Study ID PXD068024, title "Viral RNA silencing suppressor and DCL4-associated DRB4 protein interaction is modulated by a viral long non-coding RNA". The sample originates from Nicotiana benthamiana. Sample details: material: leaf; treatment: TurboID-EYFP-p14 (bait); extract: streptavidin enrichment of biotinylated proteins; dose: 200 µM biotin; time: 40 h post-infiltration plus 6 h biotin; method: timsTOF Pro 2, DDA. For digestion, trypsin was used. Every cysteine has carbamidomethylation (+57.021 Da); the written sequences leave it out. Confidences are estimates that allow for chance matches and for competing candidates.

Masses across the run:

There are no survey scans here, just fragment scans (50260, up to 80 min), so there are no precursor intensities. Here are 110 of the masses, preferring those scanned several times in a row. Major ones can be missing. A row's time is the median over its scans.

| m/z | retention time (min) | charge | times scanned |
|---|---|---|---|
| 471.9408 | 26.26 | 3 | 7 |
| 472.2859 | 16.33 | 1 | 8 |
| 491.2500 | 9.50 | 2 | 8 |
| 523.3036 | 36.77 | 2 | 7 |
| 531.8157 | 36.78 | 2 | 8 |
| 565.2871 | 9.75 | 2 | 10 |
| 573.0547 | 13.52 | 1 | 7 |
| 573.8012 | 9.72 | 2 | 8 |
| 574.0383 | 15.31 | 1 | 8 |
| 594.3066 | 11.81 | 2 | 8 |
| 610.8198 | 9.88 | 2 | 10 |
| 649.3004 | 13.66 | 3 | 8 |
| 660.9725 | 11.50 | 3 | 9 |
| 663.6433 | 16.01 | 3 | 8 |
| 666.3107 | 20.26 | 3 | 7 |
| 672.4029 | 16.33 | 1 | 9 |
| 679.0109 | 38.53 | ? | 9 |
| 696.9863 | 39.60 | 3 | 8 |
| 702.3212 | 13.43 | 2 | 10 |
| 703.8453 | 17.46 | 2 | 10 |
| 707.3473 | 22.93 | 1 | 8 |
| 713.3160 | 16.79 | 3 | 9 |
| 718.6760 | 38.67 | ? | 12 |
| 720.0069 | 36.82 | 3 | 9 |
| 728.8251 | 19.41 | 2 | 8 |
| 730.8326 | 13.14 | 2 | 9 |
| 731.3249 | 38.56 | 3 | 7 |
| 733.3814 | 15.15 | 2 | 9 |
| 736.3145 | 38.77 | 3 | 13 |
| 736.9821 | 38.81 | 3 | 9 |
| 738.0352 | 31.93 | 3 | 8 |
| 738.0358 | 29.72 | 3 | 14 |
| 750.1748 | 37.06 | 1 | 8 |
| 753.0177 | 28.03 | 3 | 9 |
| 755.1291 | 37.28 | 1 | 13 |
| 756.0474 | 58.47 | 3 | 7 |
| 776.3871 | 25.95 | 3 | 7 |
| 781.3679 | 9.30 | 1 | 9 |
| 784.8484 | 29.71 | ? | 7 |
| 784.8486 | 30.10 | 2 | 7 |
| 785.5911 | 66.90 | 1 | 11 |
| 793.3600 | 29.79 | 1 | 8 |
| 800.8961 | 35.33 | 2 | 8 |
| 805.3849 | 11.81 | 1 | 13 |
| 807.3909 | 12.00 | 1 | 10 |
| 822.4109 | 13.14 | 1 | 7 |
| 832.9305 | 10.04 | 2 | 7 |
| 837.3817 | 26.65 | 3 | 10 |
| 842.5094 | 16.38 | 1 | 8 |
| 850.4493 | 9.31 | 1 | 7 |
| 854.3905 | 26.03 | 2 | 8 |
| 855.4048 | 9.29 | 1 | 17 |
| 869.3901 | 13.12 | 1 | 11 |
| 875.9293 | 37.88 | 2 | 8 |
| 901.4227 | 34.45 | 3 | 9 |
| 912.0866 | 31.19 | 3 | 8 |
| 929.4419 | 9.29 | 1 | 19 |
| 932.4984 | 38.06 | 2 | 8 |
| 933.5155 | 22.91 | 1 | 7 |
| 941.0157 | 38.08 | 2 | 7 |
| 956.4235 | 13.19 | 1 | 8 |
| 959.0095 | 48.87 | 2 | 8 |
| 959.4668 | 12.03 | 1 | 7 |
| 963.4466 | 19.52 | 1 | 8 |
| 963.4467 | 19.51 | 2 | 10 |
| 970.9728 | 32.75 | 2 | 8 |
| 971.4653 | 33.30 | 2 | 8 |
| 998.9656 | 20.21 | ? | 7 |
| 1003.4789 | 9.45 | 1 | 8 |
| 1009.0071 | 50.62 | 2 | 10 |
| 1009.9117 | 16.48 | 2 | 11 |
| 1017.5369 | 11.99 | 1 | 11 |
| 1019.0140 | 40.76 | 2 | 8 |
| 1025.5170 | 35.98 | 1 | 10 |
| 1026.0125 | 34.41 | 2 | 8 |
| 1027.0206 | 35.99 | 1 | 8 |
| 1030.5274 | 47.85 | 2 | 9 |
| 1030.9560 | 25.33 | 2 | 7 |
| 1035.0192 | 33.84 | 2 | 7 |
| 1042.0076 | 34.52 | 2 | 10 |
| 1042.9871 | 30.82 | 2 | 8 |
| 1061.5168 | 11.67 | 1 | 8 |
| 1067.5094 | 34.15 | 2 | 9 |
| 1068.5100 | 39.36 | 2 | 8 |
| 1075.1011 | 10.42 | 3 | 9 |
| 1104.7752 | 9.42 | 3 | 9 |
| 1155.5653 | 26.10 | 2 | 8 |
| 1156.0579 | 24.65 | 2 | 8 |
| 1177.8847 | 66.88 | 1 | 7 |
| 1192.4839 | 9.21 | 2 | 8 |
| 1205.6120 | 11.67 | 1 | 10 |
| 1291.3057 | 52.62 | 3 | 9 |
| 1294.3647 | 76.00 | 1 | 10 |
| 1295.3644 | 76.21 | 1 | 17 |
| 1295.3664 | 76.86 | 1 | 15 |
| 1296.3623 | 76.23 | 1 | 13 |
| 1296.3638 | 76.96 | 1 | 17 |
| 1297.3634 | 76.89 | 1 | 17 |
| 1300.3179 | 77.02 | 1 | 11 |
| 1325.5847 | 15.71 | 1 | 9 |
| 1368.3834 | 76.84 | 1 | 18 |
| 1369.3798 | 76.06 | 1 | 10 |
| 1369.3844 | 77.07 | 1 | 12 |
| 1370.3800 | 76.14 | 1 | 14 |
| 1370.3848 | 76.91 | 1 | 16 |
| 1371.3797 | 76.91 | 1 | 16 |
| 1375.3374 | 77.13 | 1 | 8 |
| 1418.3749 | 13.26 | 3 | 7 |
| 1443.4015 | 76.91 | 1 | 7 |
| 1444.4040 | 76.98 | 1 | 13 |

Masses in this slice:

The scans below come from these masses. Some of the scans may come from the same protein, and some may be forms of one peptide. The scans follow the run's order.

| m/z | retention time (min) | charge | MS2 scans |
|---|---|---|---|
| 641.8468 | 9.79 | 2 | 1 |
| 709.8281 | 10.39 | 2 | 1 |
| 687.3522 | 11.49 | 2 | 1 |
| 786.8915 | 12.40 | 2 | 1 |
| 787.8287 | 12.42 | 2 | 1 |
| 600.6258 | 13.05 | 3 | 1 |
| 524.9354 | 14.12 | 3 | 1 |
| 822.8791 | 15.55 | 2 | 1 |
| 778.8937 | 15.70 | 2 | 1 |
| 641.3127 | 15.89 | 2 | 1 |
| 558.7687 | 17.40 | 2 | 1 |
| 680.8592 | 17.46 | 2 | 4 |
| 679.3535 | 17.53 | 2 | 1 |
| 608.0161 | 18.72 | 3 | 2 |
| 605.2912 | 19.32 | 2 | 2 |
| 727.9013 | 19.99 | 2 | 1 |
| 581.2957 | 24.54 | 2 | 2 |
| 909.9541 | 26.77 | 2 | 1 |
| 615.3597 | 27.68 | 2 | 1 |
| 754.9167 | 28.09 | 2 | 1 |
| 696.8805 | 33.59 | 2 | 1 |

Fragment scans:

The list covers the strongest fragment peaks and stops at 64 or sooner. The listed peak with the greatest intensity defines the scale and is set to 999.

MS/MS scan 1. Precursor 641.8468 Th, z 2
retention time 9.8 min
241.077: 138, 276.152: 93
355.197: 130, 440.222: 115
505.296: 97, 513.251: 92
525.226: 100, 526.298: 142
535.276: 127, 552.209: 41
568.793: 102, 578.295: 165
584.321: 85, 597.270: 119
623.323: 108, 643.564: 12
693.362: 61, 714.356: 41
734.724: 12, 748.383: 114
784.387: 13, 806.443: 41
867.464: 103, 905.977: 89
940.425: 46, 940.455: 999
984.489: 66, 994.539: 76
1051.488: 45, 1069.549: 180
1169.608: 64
Peak identities:
mz,ion
276.152,y2
355.197,KPE internal
526.298,y4
568.793,b10²⁺
714.356,y6
940.455,y8
1169.608,y10
What it could be:
- LTKPEMGHLEK (prob. 0.99)

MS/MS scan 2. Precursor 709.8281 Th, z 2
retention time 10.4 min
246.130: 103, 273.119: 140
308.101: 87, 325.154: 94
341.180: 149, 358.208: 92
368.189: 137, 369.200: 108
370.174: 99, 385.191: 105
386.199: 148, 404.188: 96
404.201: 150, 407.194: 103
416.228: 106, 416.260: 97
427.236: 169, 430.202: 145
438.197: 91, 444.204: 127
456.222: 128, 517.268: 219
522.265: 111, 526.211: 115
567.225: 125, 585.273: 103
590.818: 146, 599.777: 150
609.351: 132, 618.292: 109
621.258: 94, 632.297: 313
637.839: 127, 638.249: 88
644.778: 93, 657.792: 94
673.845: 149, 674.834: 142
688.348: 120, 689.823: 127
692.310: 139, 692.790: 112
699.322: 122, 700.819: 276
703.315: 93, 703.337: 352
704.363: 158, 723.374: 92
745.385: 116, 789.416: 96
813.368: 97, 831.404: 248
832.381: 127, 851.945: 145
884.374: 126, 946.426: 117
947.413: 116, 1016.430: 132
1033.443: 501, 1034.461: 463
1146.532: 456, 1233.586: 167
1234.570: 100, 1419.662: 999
Peak identities:
mz,ion
273.119,b3
358.208,a4
368.189,b4-H2O
386.199,b4
404.188,y3
407.194,y7-H2O²⁺
517.268,y4
632.297,y5
700.819,p-H2O²⁺
703.337,y6
831.404,y7
884.374,b9-H2O
946.426,y8
1016.430,y9-NH3
1033.443,y9
1146.532,y10
1233.586,y11
What it could be:
- ANSISDQADINDR (prob. 0.99)

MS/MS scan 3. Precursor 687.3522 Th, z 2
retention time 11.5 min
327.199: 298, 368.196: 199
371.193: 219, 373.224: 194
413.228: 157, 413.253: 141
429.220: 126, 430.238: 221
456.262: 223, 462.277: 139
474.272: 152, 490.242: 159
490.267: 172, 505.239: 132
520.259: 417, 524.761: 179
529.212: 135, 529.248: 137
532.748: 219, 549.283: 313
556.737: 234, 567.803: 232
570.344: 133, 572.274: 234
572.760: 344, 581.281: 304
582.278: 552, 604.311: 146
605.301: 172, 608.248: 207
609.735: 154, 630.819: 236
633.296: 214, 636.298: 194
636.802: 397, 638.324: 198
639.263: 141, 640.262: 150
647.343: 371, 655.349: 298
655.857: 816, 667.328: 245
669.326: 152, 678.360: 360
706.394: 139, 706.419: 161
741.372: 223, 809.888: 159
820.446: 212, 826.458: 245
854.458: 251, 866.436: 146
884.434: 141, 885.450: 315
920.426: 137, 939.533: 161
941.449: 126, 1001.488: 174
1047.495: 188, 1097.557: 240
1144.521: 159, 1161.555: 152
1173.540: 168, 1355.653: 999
Peak identities:
mz,ion
327.199,b3
371.193,b6²⁺
373.224,y3
456.262,y4-CH4SO
462.277,a4
490.267,b4
520.259,y4
549.283,y9-CH4SO²⁺
572.274,y9-H2O²⁺
572.760,y9-NH3²⁺
581.281,y9²⁺
604.311,b5
630.819,y10²⁺
678.360,p-H2O²⁺
741.372,b6
820.446,y7-CH4SO
826.458,a7
854.458,b7
866.436,y7-H2O
884.434,y7
1001.488,b8
1047.495,y8
1097.557,y9-CH4SO
1144.521,y9-NH3
1161.555,y9
What it could be:
- LVNYNHIM(ox)PTR (prob. 0.99)

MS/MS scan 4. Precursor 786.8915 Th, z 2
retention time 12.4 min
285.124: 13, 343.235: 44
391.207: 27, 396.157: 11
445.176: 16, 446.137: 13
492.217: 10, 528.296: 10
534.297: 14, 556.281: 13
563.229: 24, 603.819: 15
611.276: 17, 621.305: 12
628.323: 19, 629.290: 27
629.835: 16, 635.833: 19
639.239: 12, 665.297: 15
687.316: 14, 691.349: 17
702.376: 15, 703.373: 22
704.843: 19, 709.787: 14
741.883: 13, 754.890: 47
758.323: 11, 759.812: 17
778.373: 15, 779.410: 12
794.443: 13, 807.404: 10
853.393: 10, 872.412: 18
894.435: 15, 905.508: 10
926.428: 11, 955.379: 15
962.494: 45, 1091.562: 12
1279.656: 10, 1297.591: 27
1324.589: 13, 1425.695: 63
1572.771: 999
Peak identities:
mz,ion
343.235,y3
611.276,b5
702.376,y7
704.843,b13-H2O²⁺
754.890,p-CH4SO²⁺
758.323,b6
778.373,p-NH3²⁺
807.404,b7-CH4SO
853.393,b7-H2O
894.435,b8-CH4SO
962.494,y9
1297.591,y12
1425.695,y13
1572.771,p
What it could be:
- FKDGYM(ox)ISSGQPVK (prob. 0.90)

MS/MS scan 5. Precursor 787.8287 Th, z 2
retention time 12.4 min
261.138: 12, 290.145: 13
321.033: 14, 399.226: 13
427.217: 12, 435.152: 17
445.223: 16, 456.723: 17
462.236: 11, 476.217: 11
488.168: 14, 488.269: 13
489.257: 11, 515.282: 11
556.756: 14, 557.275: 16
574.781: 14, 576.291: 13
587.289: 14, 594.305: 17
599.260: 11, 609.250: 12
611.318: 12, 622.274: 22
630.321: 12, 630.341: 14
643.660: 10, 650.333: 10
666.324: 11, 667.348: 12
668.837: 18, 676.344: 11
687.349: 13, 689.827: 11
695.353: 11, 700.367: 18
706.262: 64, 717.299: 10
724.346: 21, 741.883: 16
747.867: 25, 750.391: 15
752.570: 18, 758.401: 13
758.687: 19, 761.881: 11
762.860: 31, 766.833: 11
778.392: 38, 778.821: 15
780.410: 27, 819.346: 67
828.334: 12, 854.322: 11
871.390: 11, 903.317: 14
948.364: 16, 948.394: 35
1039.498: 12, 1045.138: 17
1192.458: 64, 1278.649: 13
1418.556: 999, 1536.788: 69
Peak identities:
mz,ion
290.145,y2
609.250,b6-H2O
706.262,y6
778.821,p-H2O²⁺
819.346,y7
948.394,y8
1192.458,y10
1418.556,y12
What it could be:
- GVPEDEELEDGDRD (prob. 0.90)

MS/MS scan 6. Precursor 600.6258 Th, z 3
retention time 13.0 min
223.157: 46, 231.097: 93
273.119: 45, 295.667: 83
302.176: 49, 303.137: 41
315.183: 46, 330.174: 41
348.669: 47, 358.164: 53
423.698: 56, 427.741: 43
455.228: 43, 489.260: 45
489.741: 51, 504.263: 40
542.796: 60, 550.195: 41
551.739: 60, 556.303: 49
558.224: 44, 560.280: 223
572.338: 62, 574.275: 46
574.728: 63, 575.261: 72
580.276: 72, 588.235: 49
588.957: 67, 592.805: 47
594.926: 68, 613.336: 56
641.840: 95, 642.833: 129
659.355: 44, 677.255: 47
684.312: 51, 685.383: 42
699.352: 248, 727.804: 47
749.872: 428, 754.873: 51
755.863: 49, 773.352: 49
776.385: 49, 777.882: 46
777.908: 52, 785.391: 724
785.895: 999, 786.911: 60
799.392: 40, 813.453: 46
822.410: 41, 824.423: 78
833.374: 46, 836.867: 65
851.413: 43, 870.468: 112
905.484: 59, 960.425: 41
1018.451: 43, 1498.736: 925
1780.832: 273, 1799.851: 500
Peak identities:
mz,ion
231.097,b2
641.840,y11²⁺
699.352,y12²⁺
749.872,y13²⁺
776.385,y14-H2O²⁺
785.391,y14²⁺
785.895,y14²⁺ 13C
1498.736,y13
What it could be:
- TEATDGYNAVQVGYRR (prob. 0.90)

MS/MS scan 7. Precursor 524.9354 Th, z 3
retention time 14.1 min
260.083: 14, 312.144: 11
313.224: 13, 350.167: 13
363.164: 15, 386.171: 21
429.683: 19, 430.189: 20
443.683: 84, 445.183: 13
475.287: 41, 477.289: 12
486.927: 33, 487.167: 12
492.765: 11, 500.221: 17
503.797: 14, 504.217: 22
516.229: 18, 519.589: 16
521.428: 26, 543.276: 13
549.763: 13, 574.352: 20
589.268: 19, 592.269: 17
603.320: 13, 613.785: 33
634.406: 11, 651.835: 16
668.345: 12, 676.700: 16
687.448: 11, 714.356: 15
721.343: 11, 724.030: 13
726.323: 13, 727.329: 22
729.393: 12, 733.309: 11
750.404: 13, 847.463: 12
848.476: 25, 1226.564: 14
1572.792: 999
Peak identities:
mz,ion
443.683,b7²⁺
475.287,y5
492.765,y9²⁺
500.221,b8²⁺
549.763,b9²⁺
574.352,y6
589.268,b5
613.785,b11²⁺
726.323,b6
729.393,y13²⁺
847.463,y8
1226.564,b11
1572.792,p
What it could be:
- DRPYGHCLVAGISK (prob. 0.99)

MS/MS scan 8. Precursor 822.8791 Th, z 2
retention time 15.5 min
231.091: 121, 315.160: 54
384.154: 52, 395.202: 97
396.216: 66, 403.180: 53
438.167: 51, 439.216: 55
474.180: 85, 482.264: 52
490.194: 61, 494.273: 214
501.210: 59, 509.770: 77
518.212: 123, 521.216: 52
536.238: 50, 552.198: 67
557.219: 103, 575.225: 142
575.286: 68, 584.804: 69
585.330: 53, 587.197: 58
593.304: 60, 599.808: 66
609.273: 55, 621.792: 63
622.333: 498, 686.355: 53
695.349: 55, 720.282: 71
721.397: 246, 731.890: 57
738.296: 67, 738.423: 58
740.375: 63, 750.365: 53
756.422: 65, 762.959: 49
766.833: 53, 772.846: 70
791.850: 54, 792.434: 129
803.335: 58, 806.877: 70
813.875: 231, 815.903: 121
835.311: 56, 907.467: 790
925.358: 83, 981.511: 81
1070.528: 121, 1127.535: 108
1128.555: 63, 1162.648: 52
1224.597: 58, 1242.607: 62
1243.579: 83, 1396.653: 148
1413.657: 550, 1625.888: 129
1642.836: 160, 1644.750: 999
Peak identities:
mz,ion
395.202,y3
403.180,b4
494.273,y4
518.212,b5
557.219,b6-H2O
575.225,b6
621.792,y11²⁺
622.333,y5
720.282,b7-H2O
721.397,y6
738.296,b7
792.434,y7
813.875,p-H2O²⁺
835.311,b8-H2O
907.467,y8
1070.528,y9
1127.535,y10
1396.653,y13-H2O
1644.750,p
What it could be:
- TEATDGYN(deam)AVQVGYR (prob. 0.99)

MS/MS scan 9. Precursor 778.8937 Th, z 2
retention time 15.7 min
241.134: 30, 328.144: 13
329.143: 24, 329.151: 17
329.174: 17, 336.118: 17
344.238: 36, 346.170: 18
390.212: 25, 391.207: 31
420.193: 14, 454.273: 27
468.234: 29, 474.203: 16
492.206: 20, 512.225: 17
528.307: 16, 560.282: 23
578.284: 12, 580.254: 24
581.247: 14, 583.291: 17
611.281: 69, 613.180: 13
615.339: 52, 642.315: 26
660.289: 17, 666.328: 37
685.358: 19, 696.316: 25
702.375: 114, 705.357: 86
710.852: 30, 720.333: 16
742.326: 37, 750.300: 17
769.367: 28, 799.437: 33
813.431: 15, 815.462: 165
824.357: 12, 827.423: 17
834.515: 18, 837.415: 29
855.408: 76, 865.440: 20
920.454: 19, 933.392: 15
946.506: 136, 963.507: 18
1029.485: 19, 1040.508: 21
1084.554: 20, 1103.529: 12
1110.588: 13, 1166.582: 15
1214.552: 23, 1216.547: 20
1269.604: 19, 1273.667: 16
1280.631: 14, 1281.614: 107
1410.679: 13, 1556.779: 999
Compared with scan 4, the neutral mass is about 16.00 Da lighter. Recurring here: scan 4's b5 and y7. Shifted by that mass: that scan's b6 to 742.326, y9 to 946.506, y12 to 1281.614.
Peak identities:
mz,ion
336.118,DGY internal
454.273,y4-NH3
528.307,y5
583.291,a5
611.281,b5
615.339,y6
685.358,y7-NH3
702.375,y7
705.357,y13²⁺
742.326,b6
815.462,y8
855.408,b7
946.506,y9
1029.485,b9
1166.582,y11
1214.552,b11
1281.614,y12
1410.679,b13
1556.779,p
What it could be:
- FKDGYMISSGQPVK (prob. 0.99)

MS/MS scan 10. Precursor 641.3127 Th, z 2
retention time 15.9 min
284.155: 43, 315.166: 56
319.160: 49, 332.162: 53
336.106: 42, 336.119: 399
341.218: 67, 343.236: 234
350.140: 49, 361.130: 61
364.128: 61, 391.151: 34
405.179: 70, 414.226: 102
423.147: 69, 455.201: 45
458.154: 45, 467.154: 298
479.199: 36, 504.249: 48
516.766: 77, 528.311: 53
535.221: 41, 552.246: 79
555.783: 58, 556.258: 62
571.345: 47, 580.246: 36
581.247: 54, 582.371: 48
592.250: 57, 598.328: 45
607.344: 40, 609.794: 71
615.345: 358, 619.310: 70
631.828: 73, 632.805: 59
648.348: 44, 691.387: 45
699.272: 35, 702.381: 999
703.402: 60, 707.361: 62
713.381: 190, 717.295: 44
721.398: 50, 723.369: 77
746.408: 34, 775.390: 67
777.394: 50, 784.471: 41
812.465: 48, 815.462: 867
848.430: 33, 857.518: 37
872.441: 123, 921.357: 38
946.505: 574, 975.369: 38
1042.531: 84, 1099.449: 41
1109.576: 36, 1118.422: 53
Compared with scan 9, this peptide measures about 275.16 Da lighter. Shared peaks include scan 9's y5, y6, y7, y8 and y9. Moved by the same mass: scan 9's b5 to 336.119 (b3 here), b6 to 467.154 (b4 here), b7 to 580.246 (b5 here).
Peak identities:
mz,ion
332.162,MIS internal
336.119,b3
343.236,y3
467.154,b4
528.311,y5
552.246,a5
580.246,b5
598.328,y6-NH3
615.345,y6
632.805,p-NH3²⁺
702.381,y7
815.462,y8
946.505,y9
1109.576,y10
What it could be:
- DGYMISSGQPVK (prob. 0.99)

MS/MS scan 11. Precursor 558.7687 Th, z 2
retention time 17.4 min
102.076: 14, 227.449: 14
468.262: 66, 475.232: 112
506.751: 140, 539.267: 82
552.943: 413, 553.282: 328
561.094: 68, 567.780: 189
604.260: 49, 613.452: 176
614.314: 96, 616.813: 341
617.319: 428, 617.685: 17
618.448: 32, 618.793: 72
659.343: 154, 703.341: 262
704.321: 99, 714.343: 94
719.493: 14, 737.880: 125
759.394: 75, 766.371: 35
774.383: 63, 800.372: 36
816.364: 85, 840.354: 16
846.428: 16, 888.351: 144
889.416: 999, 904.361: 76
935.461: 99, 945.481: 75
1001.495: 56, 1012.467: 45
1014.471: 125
Peak identities:
mz,ion
475.232,y4
604.260,y5
703.341,y6
889.416,y7
What it could be:
- NIWVENADR (prob. 0.55)

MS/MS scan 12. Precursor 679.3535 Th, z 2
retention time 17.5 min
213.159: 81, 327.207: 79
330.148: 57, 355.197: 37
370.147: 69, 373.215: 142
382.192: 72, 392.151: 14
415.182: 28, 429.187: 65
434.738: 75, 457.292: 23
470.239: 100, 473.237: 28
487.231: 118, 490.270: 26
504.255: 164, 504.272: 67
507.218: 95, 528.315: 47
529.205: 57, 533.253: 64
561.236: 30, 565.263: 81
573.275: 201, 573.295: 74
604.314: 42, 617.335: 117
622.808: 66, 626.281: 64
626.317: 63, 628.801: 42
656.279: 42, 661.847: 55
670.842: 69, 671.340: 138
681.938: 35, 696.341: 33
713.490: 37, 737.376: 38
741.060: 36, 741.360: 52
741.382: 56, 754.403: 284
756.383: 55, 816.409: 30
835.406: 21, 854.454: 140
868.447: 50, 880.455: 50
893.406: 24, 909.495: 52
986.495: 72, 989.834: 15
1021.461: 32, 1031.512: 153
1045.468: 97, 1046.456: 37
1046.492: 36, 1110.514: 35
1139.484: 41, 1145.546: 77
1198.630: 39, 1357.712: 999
Compared with scan 3, the neutral mass is about 16.00 Da lighter. The peaks in common include scan 3's b3, b4, b5, b6, b7 and y3. Moved by the same mass, divided by the ion's charge: scan 3's y4 to 504.255, y7 to 868.447, y8 to 1031.512, y9 to 1145.546, y9²⁺ to 573.275.
Peak identities:
mz,ion
213.159,b2
327.207,b3
330.148,MPT internal
373.215,y3
382.192,HIM internal
473.237,b4-NH3
487.231,y4-NH3
490.270,b4
504.255,y4
533.253,b9-NH3²⁺
573.275,y9²⁺
604.314,b5
617.335,y5
622.808,y10²⁺
670.842,p-NH3²⁺
737.376,y6-NH3
741.360,b6
754.403,y6
854.454,b7
868.447,y7
1031.512,y8
1145.546,y9
What it could be:
- LVNYNHIMPTR (prob. 0.99)

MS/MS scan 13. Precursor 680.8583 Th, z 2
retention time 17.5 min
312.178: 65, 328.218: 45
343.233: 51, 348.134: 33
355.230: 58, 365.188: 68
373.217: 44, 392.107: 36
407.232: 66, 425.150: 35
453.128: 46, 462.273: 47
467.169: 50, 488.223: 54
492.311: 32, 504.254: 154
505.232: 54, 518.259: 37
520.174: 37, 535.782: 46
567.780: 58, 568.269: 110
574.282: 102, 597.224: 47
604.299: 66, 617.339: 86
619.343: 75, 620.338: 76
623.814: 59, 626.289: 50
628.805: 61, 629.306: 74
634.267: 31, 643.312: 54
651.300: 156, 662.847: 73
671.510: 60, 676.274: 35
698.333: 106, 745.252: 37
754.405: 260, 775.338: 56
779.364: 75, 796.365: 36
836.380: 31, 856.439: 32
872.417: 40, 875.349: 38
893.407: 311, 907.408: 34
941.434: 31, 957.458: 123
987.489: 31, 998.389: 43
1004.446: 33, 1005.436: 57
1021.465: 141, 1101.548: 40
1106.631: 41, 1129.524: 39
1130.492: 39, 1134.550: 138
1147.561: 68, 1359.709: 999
Peak identities:
mz,ion
373.217,y3
504.254,y4
604.299,b5
617.339,y5
754.405,y6
What it could be:
- LVNYNHIMPTR isolated at M+3 (prob. 0.45)

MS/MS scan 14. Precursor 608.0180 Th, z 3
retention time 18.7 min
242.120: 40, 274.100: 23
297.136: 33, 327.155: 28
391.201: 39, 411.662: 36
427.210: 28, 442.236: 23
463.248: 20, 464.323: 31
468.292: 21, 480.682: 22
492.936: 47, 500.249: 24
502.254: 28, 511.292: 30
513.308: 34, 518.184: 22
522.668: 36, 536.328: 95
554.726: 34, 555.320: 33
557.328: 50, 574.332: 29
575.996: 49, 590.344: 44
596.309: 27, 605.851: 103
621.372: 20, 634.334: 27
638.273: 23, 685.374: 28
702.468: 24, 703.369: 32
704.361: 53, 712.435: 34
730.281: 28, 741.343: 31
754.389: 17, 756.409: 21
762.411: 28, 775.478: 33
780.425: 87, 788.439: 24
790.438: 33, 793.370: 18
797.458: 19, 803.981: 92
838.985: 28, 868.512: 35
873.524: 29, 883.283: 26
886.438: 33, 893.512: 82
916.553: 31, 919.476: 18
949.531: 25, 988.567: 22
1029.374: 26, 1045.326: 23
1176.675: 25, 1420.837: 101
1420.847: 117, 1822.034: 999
Peak identities:
mz,ion
274.100,b3
555.320,y5-H2O
557.328,y10²⁺
605.851,y11²⁺
762.411,b8-H2O
780.425,b8
893.512,b9
1420.837,y13
1822.034,p
What it could be:
- SEGKPLPAIKVEEPTVK (prob. 0.90)

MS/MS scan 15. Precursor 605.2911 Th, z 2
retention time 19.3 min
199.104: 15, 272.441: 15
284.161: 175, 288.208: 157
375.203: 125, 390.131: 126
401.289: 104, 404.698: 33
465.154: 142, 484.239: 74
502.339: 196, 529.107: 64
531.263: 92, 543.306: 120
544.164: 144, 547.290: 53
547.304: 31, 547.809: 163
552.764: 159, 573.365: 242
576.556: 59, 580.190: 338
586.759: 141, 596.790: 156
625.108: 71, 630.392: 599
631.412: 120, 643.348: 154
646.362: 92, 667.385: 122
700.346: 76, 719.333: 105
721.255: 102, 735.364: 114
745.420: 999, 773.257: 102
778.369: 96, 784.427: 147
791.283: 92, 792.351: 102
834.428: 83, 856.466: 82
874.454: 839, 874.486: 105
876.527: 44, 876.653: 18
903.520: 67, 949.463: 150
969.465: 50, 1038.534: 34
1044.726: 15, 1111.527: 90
Peak identities:
mz,ion
288.208,y2
401.289,y3
465.154,b4
502.339,y4
573.365,y5
580.190,b5
630.392,y6
745.420,y7
791.283,b8-H2O
856.466,y8-H2O
874.454,y8
What it could be:
- DGYEDGATILR (prob. 0.99)

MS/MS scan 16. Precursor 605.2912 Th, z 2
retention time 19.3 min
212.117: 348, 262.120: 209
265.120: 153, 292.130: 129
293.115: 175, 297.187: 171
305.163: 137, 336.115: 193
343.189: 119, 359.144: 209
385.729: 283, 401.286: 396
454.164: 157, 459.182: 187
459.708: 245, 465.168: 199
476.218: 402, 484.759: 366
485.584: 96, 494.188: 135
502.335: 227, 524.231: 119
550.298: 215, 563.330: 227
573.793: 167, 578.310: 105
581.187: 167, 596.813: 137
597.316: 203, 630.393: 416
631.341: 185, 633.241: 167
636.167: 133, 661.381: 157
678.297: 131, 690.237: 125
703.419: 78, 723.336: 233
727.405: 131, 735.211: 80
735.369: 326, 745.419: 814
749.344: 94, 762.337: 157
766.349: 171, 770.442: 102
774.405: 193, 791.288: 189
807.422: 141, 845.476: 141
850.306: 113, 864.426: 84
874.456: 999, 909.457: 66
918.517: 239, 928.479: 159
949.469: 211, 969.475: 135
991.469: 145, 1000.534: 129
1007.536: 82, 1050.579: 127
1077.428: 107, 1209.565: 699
Same precursor as scan 15 and at about the same time. Recurring here: that scan's y3, y4, y6, y7 and y8.
Peak identities:
mz,ion
336.115,b3
401.286,y3
465.168,b4
502.335,y4
630.393,y6
690.237,b7-H2O
727.405,y7-H2O
745.419,y7
791.288,b8-H2O
874.456,y8
1209.565,p
What it could be:
- DGYEDGATILR (prob. 0.99)

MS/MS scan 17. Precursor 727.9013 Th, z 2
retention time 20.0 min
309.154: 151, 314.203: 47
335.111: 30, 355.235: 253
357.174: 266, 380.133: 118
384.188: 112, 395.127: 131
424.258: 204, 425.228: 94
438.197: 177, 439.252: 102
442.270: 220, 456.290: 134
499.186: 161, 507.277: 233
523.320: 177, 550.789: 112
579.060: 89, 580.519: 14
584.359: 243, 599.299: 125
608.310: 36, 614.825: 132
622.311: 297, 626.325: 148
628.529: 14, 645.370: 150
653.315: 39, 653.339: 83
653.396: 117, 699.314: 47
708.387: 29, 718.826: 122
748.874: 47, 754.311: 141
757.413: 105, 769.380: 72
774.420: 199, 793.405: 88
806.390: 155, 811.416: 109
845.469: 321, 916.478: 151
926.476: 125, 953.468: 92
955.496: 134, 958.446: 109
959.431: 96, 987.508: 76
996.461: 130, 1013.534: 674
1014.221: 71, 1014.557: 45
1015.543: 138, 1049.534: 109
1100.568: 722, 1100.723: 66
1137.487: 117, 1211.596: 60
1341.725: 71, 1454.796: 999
Peak identities:
mz,ion
355.235,b3
384.188,QSPA internal
424.258,b4-H2O
442.270,b4
507.277,y11²⁺
550.789,y12²⁺
614.825,y13²⁺
645.370,y7
774.420,y8
793.405,b8-NH3
916.478,y10
1013.534,y11
1100.568,y12
1211.596,y13-NH3
1341.725,y14
1454.796,p
What it could be:
- ILQSPAAEAAAASVR (prob. 0.99)

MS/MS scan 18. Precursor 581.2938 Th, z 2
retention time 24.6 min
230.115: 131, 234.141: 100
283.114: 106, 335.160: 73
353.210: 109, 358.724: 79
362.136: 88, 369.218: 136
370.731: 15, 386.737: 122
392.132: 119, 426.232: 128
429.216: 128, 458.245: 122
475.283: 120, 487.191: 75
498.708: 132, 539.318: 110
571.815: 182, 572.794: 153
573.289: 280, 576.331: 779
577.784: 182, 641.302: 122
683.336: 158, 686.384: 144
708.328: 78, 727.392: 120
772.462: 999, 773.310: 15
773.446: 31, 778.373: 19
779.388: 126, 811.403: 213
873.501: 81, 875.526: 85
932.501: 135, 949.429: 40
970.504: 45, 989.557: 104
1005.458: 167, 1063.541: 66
Peak identities:
mz,ion
234.141,y2
362.136,a3
386.737,y7²⁺
426.232,PVTQ internal
475.283,y4
487.191,b4
539.318,PVTQI internal
576.331,y5
772.462,y7
873.501,y8
970.504,y9-H2O
What it could be:
- (ac)-MDTPVTQISK (prob. 0.99)

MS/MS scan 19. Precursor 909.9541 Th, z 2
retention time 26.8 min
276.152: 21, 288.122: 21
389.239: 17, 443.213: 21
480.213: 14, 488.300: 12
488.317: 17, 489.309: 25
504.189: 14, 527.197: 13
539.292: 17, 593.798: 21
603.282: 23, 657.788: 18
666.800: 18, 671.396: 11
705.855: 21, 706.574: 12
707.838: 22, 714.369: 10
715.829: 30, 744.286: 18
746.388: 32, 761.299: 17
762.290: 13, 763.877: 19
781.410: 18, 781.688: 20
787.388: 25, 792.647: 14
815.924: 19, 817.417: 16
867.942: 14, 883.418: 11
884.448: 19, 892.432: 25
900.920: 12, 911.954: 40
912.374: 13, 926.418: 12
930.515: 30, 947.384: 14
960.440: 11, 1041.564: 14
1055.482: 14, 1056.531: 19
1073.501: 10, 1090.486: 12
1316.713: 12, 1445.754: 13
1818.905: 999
Peak identities:
mz,ion
276.152,y2
389.239,y3
488.300,y4
504.189,b5
657.788,b12-NH3²⁺
714.369,y12-NH3²⁺
715.829,b13²⁺
746.388,y6
761.299,b7
763.877,b14-NH3²⁺
787.388,y13²⁺
815.924,y14²⁺
930.515,y8
960.440,b9
1041.564,y9-NH3
1055.482,b10-H2O
1073.501,b10
What it could be:
- STGEEQEKALEEVLEK (prob. 0.99)

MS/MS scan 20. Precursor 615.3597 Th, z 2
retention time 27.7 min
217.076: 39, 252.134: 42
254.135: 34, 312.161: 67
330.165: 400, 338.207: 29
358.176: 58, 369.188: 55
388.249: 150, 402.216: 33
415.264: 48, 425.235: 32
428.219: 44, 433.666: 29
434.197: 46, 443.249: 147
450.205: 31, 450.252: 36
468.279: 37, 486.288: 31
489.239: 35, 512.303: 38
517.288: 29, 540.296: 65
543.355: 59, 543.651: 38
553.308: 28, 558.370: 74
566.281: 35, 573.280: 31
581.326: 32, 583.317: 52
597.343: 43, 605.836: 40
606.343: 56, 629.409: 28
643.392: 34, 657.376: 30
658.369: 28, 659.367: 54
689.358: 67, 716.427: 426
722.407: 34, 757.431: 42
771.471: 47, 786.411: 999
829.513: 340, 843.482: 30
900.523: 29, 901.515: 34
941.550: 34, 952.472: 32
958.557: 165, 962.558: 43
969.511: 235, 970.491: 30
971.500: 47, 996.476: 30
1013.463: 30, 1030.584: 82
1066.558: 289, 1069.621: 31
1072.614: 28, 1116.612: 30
Peak identities:
mz,ion
388.249,y3
415.264,y8²⁺
558.370,y5
583.317,b6-H2O
606.343,p-H2O²⁺
629.409,y6
716.427,y7
829.513,y8
958.557,y9
1066.558,b11-NH3
1116.612,y11
What it could be:
- LSAEISALGLQK (prob. 0.99)
Likely co-fragmented peptide: SELLPSLGAADR/2 at m/z 614.83, with b3 330.165, b4 443.249, y5 489.239, y7 689.358, y8 786.411

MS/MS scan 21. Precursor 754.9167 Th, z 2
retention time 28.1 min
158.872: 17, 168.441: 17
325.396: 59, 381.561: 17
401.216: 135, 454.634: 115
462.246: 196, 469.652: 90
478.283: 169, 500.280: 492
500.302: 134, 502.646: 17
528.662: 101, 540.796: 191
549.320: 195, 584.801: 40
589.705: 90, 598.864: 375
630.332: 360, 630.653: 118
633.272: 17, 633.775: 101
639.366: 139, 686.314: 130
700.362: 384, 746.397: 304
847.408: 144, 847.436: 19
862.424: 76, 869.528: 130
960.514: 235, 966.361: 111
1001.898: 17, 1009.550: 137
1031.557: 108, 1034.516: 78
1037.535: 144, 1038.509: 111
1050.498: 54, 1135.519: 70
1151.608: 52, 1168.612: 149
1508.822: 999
Peak identities:
mz,ion
401.216,y3
478.283,b4
500.280,y4
549.320,b5
584.801,y10²⁺
700.362,y6
746.397,p-NH3²⁺
847.436,y7
960.514,y8
1009.550,b9
1031.557,y9
1168.612,y10
1508.822,p
What it could be:
- QIVHALFAEVPER (prob. 0.99)

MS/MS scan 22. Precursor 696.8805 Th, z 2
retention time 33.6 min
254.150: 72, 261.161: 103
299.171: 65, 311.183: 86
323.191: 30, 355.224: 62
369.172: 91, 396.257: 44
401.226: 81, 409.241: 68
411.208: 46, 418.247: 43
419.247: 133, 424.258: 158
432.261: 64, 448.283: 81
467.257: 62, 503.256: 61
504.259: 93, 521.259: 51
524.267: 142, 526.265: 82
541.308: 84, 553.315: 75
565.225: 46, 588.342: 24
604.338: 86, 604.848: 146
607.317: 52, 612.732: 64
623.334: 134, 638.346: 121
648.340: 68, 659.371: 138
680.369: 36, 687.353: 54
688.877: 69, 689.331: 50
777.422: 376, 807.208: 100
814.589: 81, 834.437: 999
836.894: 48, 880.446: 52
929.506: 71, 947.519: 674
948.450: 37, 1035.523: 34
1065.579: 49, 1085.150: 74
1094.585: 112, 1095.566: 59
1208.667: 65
Peak identities:
mz,ion
254.150,PGV internal
261.161,LF internal
299.171,b3
409.241,y3
524.267,y4
541.308,b5-H2O
604.338,y11²⁺
623.334,y5
659.371,y12-H2O²⁺
680.369,y6
777.422,y7
834.437,y8
929.506,y9-H2O
947.519,y9
1065.579,b11-H2O
1094.585,y10
What it could be:
- GQLFIGPGVDVYK (prob. 0.99)

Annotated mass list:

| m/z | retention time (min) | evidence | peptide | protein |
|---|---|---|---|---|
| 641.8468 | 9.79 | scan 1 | LTKPEMGHLEK | RPL3 |
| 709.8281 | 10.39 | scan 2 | ANSISDQADINDR | Putative rRNA methyltransferase (A0A1U7VNN8) |
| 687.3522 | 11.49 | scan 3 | LVNYNHIM(ox)PTR | 60S ribosomal protein L27 (A0A1U7WW62) |
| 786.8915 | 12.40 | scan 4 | FKDGYM(ox)ISSGQPVK | 40S ribosomal protein S3-2-like (A0A1U7WQT4) |
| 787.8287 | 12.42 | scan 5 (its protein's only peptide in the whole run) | GVPEDEELEDGDRD | Sm protein F (A0A1S3X4P9) (rests on one peptide) |
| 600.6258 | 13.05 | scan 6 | TEATDGYNAVQVGYRR | RPL3 |
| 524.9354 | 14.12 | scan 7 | DRPYGHCLVAGISK | 60S ribosomal protein L27 (A0A1U7WW62) |
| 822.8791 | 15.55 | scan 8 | TEATDGYN(deam)AVQVGYR | RPL3 |
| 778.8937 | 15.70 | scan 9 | FKDGYMISSGQPVK | 40S ribosomal protein S3-2-like (A0A1U7WQT4) |
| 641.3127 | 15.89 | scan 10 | DGYMISSGQPVK | 40S ribosomal protein S3-2-like (A0A1U7WQT4) |
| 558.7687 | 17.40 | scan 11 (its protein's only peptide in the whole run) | NIWVENADR (uncertain) | choline-phosphate cytidylyltransferase (A0A1S3YTV1), if the peptide is right (rests on one peptide) |
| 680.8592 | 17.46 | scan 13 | LVNYNHIMPTR isolated at M+3 (only a guess) | 60S ribosomal protein L27 (A0A1U7WW62), if the peptide is right |
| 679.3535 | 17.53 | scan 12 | LVNYNHIMPTR | 60S ribosomal protein L27 (A0A1U7WW62) |
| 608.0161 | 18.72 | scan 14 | SEGKPLPAIKVEEPTVK | Translation factor GUF1 homolog, chloroplastic (A0A1U7VMT8) |
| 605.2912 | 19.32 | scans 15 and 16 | DGYEDGATILR | Putative rRNA methyltransferase (A0A1U7VNN8) |
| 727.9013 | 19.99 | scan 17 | ILQSPAAEAAAASVR | Acyl-CoA-binding domain-containing protein 4 (A0A1U7XY60) |
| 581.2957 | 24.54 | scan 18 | (ac)-MDTPVTQISK | 40S ribosomal protein S3-2-like (A0A1U7WQT4) |
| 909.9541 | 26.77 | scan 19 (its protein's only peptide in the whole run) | STGEEQEKALEEVLEK | Glutathione S-transferase (A0A1U7USP9) (rests on one peptide) |
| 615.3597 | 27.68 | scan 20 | LSAEISALGLQK | Acyl-CoA-binding domain-containing protein 4 (A0A1U7XY60) |
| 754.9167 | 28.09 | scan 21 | QIVHALFAEVPER | Large ribosomal subunit protein bL17c (A0A1U7YD55) |
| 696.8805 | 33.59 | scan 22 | GQLFIGPGVDVYK | Translation factor GUF1 homolog, chloroplastic (A0A1U7VMT8) |

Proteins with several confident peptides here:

- Scans 1, 6 and 8: 3 peptides of Large ribosomal subunit protein uL3c (RPL3, O80360, Nicotiana tabacum). These scans cover residues 82-97 and 103-113 of its 259 residues.
- Scans 2, 15 and 16: 2 peptides of Putative rRNA methyltransferase (LOC104215772, A0A1U7VNN8, Nicotiana sylvestris). These scans cover residues 241-251 and 735-747 of its 835 residues.
- Scans 3, 7 and 12: 2 peptides of 60S ribosomal protein L27 (LOC104230430, A0A1U7WW62, Nicotiana sylvestris). These scans cover residues 35-48 and 74-84 of its 135 residues. Scan 13 may belong here too.
- Scans 4, 9, 10 and 18: 3 peptides of 40S ribosomal protein S3-2-like (LOC104226711, A0A1U7WQT4, Nicotiana sylvestris). These scans cover residues 1-10 and 155-168 of its 248 residues.
- Scans 14 and 22: 2 peptides of Translation factor GUF1 homolog, chloroplastic (LOC104218790, A0A1U7VMT8, Nicotiana sylvestris). These scans cover residues 374-390 and 590-602 of its 679 residues.
- Scans 17 and 20: 2 peptides of Acyl-CoA-binding domain-containing protein 4 (LOC104242495, A0A1U7XY60, Nicotiana sylvestris). These scans cover residues 329-343 and 376-387 of its 494 residues.